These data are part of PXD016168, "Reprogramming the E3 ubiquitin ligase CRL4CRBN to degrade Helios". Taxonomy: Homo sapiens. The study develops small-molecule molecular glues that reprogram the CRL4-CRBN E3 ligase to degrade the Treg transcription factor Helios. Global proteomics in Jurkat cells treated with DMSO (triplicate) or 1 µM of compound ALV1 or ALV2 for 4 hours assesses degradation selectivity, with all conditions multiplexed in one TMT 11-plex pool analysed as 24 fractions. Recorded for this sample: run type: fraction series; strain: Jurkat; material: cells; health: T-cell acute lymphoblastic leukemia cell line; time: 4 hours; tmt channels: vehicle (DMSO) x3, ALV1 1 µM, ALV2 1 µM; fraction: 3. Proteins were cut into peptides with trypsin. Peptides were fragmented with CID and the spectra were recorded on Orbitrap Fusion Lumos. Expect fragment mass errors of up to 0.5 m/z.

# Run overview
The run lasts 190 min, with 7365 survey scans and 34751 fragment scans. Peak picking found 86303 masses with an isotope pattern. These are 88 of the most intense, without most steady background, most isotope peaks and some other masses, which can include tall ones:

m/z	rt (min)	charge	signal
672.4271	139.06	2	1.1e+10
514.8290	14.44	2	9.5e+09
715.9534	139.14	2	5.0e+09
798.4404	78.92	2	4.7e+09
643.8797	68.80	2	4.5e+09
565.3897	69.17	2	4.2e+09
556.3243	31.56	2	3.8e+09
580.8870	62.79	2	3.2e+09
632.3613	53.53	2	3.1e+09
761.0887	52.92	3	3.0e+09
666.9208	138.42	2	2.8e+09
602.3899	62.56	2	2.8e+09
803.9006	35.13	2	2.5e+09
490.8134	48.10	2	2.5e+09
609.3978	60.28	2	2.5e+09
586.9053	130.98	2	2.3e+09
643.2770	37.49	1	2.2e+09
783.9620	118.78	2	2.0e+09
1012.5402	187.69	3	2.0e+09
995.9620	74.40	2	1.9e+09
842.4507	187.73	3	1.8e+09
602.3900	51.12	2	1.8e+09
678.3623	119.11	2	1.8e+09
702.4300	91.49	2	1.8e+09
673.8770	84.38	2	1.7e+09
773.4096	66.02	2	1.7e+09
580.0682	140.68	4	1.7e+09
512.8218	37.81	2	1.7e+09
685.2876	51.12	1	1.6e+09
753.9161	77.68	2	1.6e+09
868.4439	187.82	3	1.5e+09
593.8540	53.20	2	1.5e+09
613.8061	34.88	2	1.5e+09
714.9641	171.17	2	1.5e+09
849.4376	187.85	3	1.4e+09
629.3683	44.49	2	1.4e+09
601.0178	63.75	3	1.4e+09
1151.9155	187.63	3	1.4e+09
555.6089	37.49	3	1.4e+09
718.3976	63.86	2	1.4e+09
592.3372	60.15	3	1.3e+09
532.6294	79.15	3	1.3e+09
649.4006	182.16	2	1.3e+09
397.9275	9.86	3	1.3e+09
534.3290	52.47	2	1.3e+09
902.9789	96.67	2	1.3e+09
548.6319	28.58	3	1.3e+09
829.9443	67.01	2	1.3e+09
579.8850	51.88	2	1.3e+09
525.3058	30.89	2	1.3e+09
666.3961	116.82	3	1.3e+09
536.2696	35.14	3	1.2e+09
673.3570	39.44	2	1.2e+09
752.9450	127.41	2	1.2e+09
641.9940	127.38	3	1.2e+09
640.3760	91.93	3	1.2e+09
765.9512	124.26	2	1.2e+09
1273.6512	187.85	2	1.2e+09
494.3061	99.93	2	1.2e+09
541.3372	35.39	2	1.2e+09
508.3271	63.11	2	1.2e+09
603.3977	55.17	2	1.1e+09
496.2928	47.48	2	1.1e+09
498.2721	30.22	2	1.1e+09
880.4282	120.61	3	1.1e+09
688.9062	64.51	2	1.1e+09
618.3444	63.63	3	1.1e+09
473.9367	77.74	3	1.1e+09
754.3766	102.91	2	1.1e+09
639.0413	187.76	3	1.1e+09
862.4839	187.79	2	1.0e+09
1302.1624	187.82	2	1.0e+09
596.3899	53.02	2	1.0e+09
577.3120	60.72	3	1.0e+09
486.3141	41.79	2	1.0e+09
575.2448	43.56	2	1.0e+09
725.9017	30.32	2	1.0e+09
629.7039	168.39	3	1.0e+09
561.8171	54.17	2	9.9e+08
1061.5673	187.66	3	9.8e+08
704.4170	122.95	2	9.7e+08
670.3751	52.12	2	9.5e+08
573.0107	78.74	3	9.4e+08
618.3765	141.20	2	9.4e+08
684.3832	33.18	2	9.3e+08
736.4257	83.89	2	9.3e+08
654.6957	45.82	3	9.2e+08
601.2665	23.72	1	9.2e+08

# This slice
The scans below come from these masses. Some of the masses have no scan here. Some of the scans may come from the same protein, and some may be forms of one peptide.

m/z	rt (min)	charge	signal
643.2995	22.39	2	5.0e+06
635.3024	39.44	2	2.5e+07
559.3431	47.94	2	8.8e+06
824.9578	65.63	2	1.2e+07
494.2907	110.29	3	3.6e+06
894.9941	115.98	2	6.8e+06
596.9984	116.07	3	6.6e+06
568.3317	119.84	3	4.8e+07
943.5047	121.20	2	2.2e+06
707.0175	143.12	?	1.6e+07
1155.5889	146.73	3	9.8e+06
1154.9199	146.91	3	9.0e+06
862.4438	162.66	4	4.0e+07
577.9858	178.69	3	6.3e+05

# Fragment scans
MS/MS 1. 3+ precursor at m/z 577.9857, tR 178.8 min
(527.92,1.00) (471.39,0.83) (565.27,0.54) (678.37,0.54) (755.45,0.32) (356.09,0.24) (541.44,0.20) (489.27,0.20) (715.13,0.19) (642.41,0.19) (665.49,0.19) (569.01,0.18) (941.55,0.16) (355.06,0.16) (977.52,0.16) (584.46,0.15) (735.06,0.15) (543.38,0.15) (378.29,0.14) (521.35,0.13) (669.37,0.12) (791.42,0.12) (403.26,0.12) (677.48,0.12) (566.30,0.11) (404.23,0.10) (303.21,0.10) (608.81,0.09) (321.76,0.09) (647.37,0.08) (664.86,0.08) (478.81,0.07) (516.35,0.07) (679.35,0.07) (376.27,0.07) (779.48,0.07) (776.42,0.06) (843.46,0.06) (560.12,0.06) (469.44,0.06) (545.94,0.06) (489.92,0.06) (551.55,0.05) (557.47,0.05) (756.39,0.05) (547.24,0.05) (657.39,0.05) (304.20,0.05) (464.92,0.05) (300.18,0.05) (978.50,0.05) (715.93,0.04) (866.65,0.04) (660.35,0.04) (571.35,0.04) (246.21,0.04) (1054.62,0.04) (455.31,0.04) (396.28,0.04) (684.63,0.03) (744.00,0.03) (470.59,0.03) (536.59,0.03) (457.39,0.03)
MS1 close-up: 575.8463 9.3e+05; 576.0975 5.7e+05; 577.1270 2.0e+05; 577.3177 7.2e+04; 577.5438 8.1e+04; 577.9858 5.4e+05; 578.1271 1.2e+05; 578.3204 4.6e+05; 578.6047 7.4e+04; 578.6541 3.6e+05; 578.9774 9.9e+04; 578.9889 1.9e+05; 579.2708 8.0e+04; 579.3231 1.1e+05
Call: none found

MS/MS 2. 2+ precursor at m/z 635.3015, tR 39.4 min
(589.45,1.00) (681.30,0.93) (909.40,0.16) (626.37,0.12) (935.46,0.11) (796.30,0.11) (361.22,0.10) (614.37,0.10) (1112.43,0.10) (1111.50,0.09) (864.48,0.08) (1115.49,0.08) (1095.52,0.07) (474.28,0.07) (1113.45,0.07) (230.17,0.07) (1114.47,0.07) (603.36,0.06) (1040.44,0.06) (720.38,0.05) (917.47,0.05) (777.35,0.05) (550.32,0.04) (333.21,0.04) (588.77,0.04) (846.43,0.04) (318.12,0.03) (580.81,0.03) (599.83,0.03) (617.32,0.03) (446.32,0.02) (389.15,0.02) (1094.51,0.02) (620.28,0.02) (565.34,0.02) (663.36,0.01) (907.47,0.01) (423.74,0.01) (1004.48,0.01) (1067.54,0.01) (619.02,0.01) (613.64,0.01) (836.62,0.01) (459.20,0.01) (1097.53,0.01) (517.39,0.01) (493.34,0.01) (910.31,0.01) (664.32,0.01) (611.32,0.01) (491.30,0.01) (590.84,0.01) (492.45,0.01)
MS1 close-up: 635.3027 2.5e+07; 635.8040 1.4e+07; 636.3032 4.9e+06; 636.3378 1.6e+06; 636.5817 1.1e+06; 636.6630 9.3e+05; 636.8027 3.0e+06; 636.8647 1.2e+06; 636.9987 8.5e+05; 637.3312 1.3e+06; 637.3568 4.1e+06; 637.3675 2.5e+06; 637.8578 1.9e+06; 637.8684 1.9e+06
Call: (tmt)-MIDMGSAC(cam)R - very strong, 99%
Assigned peaks:
m/z 318.12: y2-NH3
m/z 333.21: a1
m/z 361.22: b1
m/z 474.28: b2
m/z 550.32: y5
m/z 589.45: b3
m/z 626.37: prec-H2O++
m/z 681.30: y6
m/z 720.38: b4
m/z 777.35: b5
m/z 796.30: y7
m/z 846.43: b6-H2O
m/z 864.48: b6
m/z 909.40: y8
m/z 910.31: y8 iso1
m/z 917.47: b7-H2O
m/z 935.46: b7
m/z 1095.52: b8

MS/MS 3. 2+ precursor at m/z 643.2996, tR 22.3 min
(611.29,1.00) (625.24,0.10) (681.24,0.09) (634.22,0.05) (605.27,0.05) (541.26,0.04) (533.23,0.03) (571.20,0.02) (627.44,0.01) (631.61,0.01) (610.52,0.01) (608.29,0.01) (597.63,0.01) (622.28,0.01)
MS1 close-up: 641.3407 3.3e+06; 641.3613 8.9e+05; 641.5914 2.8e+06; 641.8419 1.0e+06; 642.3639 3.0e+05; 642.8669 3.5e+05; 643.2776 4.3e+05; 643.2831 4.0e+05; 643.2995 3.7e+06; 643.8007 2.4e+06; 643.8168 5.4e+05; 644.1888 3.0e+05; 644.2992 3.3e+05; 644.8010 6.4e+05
Call: (tmt)-M(ox)IDMGSAC(cam)R - weak, 60%
Assigned peaks:
m/z 533.23: y5-NH3
m/z 605.27: b3
m/z 634.22: prec-H2O++
m/z 681.24: y6

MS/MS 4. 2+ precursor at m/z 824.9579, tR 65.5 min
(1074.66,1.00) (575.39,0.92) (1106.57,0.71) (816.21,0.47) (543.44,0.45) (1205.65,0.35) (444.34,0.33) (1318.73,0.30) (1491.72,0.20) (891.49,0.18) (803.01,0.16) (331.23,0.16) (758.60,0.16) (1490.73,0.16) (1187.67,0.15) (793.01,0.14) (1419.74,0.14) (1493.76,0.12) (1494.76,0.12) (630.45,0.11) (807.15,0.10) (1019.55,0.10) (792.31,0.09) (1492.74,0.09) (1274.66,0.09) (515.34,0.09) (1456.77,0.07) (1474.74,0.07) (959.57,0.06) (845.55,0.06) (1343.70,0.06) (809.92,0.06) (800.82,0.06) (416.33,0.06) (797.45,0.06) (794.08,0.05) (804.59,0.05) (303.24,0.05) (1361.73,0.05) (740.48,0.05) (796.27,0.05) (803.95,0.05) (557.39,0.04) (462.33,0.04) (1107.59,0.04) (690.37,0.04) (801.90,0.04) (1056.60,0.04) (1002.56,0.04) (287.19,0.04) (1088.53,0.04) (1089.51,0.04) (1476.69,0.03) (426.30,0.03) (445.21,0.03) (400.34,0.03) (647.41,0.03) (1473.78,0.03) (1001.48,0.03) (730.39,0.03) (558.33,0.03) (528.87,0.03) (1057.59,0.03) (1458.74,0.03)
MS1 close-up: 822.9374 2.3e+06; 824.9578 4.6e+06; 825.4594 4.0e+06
Call: (tmt)-TLVSQSNDLSSLR - very strong, 99%
Assigned peaks:
m/z 303.24: a1
m/z 331.23: b1
m/z 416.33: a2
m/z 426.30: b2-H2O
m/z 444.34: b2
m/z 462.33: y4
m/z 515.34: a3
m/z 543.44: b3
m/z 557.39: y5-H2O
m/z 575.39: y5
m/z 630.45: b4
m/z 690.37: y6
m/z 740.48: b5-H2O
m/z 758.60: b5
m/z 804.59: y7
m/z 816.21: prec-H2O++
m/z 845.55: b6
m/z 891.49: y8
m/z 959.57: b7
m/z 1001.48: y9-H2O
m/z 1002.56: y9-NH3
m/z 1019.55: y9
m/z 1056.60: b8-H2O
m/z 1074.66: b8
m/z 1088.53: y10-H2O
m/z 1106.57: y10
m/z 1107.59: y10 iso1
m/z 1187.67: b9
m/z 1205.65: y11
m/z 1274.66: b10
m/z 1318.73: y12
m/z 1343.70: b11-H2O
m/z 1361.73: b11
m/z 1456.77: b12-H2O
m/z 1474.74: b12

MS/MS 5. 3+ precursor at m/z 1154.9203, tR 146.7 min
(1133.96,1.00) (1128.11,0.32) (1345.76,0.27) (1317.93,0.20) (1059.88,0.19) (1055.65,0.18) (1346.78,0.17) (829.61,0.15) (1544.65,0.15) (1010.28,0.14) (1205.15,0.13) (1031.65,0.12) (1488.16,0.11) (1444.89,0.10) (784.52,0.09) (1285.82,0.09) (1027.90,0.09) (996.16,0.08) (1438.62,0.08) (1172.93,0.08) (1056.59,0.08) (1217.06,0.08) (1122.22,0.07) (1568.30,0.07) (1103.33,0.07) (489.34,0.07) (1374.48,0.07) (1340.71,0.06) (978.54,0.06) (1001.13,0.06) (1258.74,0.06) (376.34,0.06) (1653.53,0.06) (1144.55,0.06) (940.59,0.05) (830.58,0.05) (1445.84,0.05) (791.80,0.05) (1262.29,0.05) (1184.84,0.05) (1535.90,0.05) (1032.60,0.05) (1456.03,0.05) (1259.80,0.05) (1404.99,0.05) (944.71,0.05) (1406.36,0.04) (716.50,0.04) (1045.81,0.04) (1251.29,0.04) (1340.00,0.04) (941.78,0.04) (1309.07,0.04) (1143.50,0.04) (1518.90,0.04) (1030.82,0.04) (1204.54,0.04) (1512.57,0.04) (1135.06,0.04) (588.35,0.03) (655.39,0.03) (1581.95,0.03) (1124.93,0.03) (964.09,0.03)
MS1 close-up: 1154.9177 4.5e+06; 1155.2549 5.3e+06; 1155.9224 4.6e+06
Call: (tmt)-VVNIEGVDSNM(ox)C(cam)C(cam)GTHVSNLSDLQVIK(tmt) - very strong, 99%
Assigned peaks:
m/z 376.34: y1
m/z 489.34: y2
m/z 588.35: y3
m/z 655.39: b4
m/z 716.50: y4
m/z 784.52: b5
m/z 829.61: y5
m/z 830.58: y5 iso1
m/z 940.59: b7
m/z 941.78: b7 iso1
m/z 944.71: y6
m/z 1010.28: b16++
m/z 1031.65: y7
m/z 1032.60: y7 iso1
m/z 1055.65: b8
m/z 1056.59: b8 iso1
m/z 1059.88: b17++
m/z 1204.54: y19++
m/z 1258.74: y9
m/z 1259.80: y9 iso1
m/z 1262.29: y20++
m/z 1317.93: b22++
m/z 1345.76: y10
m/z 1346.78: y10 iso1
m/z 1444.89: y11
m/z 1445.84: y11 iso1
m/z 1488.16: b25++
m/z 1544.65: b26++
m/z 1581.95: y12

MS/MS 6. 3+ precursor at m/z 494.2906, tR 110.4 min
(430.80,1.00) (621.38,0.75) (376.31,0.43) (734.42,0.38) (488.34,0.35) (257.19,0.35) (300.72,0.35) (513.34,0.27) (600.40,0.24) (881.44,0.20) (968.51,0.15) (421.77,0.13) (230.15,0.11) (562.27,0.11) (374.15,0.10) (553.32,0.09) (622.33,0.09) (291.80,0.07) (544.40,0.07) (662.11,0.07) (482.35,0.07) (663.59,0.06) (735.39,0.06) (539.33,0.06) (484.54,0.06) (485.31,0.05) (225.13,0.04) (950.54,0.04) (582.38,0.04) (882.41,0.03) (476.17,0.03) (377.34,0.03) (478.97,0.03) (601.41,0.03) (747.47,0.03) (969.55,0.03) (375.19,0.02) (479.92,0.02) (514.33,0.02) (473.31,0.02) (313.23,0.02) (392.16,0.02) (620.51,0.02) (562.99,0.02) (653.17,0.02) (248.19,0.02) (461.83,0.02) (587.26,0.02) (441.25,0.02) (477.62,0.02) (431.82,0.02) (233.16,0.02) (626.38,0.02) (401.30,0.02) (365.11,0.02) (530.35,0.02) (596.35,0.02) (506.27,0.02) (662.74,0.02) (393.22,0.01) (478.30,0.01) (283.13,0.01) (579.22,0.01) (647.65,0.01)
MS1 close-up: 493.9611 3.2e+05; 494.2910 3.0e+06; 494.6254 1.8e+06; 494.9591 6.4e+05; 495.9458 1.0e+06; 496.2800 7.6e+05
Call: (tmt)-YLDLFSHK(tmt) - very strong, 99%
Assigned peaks:
m/z 257.19: y2++
m/z 300.72: y3++
m/z 374.15: y4++
m/z 376.31: y1
m/z 377.34: y1 iso1
m/z 421.77: y5-H2O++
m/z 430.80: y5++
m/z 513.34: y2
m/z 514.33: y2 iso1
m/z 553.32: b7++
m/z 582.38: y3-H2O
m/z 600.40: y3
m/z 601.41: y3 iso1
m/z 621.38: b3
m/z 622.33: b3 iso1
m/z 734.42: b4
m/z 735.39: b4 iso1
m/z 747.47: y4
m/z 881.44: b5
m/z 882.41: b5 iso1
m/z 950.54: b6-H2O
m/z 968.51: b6
m/z 969.55: b6 iso1

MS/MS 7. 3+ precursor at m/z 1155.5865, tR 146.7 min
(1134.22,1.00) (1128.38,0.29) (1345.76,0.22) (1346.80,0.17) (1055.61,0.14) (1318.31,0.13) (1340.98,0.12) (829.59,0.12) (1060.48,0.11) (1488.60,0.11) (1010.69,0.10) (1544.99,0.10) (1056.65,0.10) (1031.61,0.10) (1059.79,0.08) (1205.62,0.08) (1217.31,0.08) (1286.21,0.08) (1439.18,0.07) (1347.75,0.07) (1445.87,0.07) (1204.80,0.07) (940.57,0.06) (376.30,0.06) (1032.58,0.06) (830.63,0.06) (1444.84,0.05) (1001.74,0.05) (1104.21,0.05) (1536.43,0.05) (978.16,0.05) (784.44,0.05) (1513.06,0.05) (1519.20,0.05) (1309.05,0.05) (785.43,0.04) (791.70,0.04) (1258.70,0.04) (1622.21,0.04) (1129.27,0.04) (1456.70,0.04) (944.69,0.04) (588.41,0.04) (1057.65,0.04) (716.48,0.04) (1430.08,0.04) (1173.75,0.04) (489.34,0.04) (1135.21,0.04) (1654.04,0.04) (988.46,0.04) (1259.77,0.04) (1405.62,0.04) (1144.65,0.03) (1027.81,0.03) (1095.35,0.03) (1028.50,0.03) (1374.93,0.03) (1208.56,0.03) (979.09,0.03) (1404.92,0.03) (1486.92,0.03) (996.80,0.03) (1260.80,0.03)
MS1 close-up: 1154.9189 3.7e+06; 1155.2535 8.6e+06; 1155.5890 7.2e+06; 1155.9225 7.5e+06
Call: (tmt)-VVNIEGVDSN(deam)M(ox)C(cam)C(cam)GTHVSNLSDLQVIK(tmt) picked at isotope +1 - moderate, 75%; or (tmt)-VVNIEGVDSNM(ox)C(cam)C(cam)GTHVSN(deam)LSDLQVIK(tmt) picked at isotope +1 - very weak, 10%
Assigned peaks (first sequence):
m/z 376.30: y1
m/z 489.34: y2
m/z 588.41: y3
m/z 716.48: y4
m/z 784.44: b5
m/z 829.59: y5
m/z 830.63: y5 iso1
m/z 940.57: b7
m/z 944.69: y6
m/z 1010.69: b16++
m/z 1031.61: y7
m/z 1032.58: y7 iso1
m/z 1055.61: b8
m/z 1056.65: b8 iso1
m/z 1059.79: b17++
m/z 1104.21: y17++
m/z 1144.65: y8
m/z 1217.31: b20++
m/z 1258.70: y9
m/z 1259.77: y9 iso1
m/z 1309.05: b22-H2O++
m/z 1318.31: b22++
m/z 1340.98: y22++
m/z 1345.76: y10
m/z 1346.80: y10 iso1
m/z 1444.84: y11
m/z 1488.60: b25++
m/z 1544.99: b26++

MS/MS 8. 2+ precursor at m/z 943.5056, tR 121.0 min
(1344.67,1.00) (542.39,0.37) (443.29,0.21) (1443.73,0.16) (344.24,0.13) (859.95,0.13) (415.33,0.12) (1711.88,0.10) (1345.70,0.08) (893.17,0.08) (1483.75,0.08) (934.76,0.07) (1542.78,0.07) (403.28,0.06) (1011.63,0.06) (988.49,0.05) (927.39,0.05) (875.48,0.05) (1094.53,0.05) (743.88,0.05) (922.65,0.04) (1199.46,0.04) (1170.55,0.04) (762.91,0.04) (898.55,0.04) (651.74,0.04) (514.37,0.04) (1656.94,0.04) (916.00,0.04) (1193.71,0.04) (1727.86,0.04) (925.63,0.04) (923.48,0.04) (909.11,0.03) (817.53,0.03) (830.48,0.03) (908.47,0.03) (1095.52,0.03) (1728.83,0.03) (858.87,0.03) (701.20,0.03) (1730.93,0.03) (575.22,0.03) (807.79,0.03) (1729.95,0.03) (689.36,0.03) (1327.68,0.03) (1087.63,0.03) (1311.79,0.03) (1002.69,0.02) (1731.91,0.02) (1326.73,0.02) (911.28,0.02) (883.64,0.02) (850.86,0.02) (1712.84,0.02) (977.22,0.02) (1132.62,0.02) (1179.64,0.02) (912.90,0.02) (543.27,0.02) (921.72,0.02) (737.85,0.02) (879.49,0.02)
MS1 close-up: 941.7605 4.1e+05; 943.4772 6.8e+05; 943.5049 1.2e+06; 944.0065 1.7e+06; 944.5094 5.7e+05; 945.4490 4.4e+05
Call: (tmt)-NVVPC(cam)VLSVNGDLDR - very strong, 99%
Assigned peaks:
m/z 344.24: b1
m/z 403.28: y3
m/z 415.33: a2
m/z 443.29: b2
m/z 514.37: a3
m/z 542.39: b3
m/z 543.27: b3 iso1
m/z 575.22: y5
m/z 689.36: y6
m/z 875.48: y8
m/z 898.55: b6
m/z 988.49: y9
m/z 1011.63: b7
m/z 1087.63: y10
m/z 1179.64: b9-H2O
m/z 1311.79: b10
m/z 1326.73: y12-H2O
m/z 1327.68: y12-NH3
m/z 1344.67: y12
m/z 1345.70: y12 iso1
m/z 1443.73: y13
m/z 1483.75: b12
m/z 1542.78: y14
m/z 1711.88: b14
m/z 1712.84: b14 iso1

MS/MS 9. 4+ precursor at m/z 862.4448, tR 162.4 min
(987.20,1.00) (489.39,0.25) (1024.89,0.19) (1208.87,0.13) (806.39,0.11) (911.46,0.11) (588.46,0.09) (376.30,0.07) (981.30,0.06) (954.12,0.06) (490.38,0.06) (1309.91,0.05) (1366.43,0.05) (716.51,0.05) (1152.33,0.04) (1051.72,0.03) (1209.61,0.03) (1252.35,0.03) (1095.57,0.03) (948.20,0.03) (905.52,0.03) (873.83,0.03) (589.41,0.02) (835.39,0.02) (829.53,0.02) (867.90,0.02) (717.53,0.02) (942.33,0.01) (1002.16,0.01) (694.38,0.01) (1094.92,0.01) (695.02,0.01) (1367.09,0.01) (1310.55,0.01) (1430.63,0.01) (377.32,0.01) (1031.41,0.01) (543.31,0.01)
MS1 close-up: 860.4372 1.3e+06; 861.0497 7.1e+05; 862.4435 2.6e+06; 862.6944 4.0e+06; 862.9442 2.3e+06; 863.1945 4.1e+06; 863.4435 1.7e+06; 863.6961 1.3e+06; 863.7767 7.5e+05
Compared with scan 5, this peptide measures about 15.99 Da lighter. Shared peaks include that scan's y1, y2, y3 and y4. Moved by the same mass, divided by the ion's charge: that scan's b17++ to 1051.72, b22++ to 1309.91.
Call: (tmt)-VVNIEGVDSNMC(cam)C(cam)GTHVSNLSDLQVIK(tmt) - strong, 90%
Assigned peaks:
m/z 376.30: y1
m/z 377.32: y1 iso1
m/z 489.39: y2
m/z 490.38: y2 iso1
m/z 588.46: y3
m/z 589.41: y3 iso1
m/z 716.51: y4
m/z 717.53: y4 iso1
m/z 873.83: b14-H2O++
m/z 987.20: b25+++
m/z 1051.72: b17++
m/z 1152.33: b19++
m/z 1208.87: b20++
m/z 1252.35: b21++
m/z 1309.91: b22++
m/z 1366.43: b23++

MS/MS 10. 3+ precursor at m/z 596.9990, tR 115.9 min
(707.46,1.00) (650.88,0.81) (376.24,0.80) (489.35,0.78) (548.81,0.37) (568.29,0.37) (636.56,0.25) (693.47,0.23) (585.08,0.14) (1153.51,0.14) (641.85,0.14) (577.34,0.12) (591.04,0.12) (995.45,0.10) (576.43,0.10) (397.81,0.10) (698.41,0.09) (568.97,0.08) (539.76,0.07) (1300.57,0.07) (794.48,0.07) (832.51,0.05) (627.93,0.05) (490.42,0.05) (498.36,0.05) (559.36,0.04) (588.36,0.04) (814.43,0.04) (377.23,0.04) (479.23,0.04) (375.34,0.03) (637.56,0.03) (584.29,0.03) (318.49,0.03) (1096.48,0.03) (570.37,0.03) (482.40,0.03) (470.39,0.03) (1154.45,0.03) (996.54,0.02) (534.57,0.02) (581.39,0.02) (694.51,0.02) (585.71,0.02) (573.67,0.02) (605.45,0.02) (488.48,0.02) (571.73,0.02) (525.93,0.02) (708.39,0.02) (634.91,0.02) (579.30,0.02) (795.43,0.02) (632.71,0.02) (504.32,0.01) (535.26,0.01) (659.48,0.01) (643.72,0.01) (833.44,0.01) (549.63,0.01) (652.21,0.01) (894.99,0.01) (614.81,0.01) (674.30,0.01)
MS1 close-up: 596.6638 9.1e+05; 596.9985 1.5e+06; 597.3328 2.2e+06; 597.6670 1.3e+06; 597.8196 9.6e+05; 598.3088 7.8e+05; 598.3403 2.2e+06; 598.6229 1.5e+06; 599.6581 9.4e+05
Call: (tmt)-LSEDGTYTGFIK(tmt) - very strong, 99%
Assigned peaks:
m/z 376.24: y1
m/z 377.23: y1 iso1
m/z 397.81: y5++
m/z 470.39: y6-H2O++
m/z 479.23: y6++
m/z 489.35: y2
m/z 490.42: y2 iso1
m/z 498.36: b7++
m/z 539.76: b8-H2O++
m/z 548.81: b8++
m/z 559.36: b3
m/z 568.29: b9-H2O++
m/z 577.34: b9++
m/z 591.04: prec-H2O+++
m/z 636.56: y3
m/z 637.56: y3 iso1
m/z 641.85: b10-H2O++
m/z 650.88: b10++
m/z 674.30: b4
m/z 693.47: y4
m/z 694.51: y4 iso1
m/z 698.41: b11-H2O++
m/z 707.46: b11++
m/z 794.48: y5
m/z 795.43: y5 iso1
m/z 814.43: b6-H2O
m/z 832.51: b6
m/z 833.44: b6 iso1
m/z 995.45: b7
m/z 996.54: b7 iso1
m/z 1096.48: b8
m/z 1153.51: b9
m/z 1154.45: b9 iso1
m/z 1300.57: b10

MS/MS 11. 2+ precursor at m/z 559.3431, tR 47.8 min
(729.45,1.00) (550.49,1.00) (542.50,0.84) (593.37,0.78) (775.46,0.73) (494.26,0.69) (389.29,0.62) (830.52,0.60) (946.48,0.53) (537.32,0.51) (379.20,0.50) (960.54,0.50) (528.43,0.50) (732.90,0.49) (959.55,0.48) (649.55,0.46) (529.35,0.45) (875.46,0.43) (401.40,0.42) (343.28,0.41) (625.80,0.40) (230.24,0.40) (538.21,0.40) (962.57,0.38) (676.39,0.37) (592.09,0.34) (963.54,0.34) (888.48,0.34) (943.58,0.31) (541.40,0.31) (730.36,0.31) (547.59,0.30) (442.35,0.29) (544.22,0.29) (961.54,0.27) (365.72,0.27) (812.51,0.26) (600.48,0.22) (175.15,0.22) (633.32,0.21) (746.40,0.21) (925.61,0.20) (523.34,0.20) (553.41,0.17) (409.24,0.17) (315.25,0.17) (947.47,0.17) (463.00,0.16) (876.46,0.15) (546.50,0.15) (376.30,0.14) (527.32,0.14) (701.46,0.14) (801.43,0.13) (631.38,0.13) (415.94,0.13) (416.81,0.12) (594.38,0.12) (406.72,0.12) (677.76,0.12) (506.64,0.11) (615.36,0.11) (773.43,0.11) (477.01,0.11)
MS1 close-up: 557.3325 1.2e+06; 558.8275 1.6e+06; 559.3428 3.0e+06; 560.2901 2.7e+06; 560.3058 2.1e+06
Call: (tmt)-LVSAETLR - very strong, 99%
Assigned peaks:
m/z 175.15: y1
m/z 315.25: a1
m/z 343.28: b1
m/z 389.29: y3
m/z 442.35: b2
m/z 550.49: prec-H2O++
m/z 600.48: b4
m/z 676.39: y6
m/z 701.46: a5
m/z 729.45: b5
m/z 730.36: b5 iso1
m/z 775.46: y7
m/z 812.51: b6-H2O
m/z 830.52: b6
m/z 925.61: b7-H2O
m/z 943.58: b7

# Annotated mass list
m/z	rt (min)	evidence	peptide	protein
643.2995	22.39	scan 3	(tmt)-M(ox)IDMGSAC(cam)R (uncertain)	KIF2C, if the peptide is right
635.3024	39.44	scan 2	(tmt)-MIDMGSAC(cam)R	KIF2C
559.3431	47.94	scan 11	(tmt)-LVSAETLR	POLG2
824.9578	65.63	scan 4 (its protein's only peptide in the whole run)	(tmt)-TLVSQSNDLSSLR	SPACA9 (rests on one peptide)
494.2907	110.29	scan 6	(tmt)-YLDLFSHK(tmt)	KHDRBS1
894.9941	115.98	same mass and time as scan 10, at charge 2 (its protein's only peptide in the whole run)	(tmt)-LSEDGTYTGFIK(tmt)	RASSF5 (rests on one peptide)
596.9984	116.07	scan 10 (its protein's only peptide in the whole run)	(tmt)-LSEDGTYTGFIK(tmt)	RASSF5 (rests on one peptide)
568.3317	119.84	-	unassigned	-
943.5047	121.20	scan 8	(tmt)-NVVPC(cam)VLSVNGDLDR	POLG2
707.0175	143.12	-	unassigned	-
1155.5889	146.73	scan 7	(tmt)-VVNIEGVDSN(deam)M(ox)C(cam)C(cam)GTHVSNLSDLQVIK(tmt) picked at isotope +1 (uncertain)	AARSD1
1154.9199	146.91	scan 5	(tmt)-VVNIEGVDSNM(ox)C(cam)C(cam)GTHVSNLSDLQVIK(tmt)	AARSD1
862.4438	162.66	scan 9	(tmt)-VVNIEGVDSNMC(cam)C(cam)GTHVSNLSDLQVIK(tmt)	AARSD1
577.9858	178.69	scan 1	unassigned	-

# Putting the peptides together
- Scans 8 and 11: 2 peptides of DNA polymerase subunit gamma-2 (POLG2, Q9UHN1). These scans cover residues 147-154 and 330-344 of its 485 residues.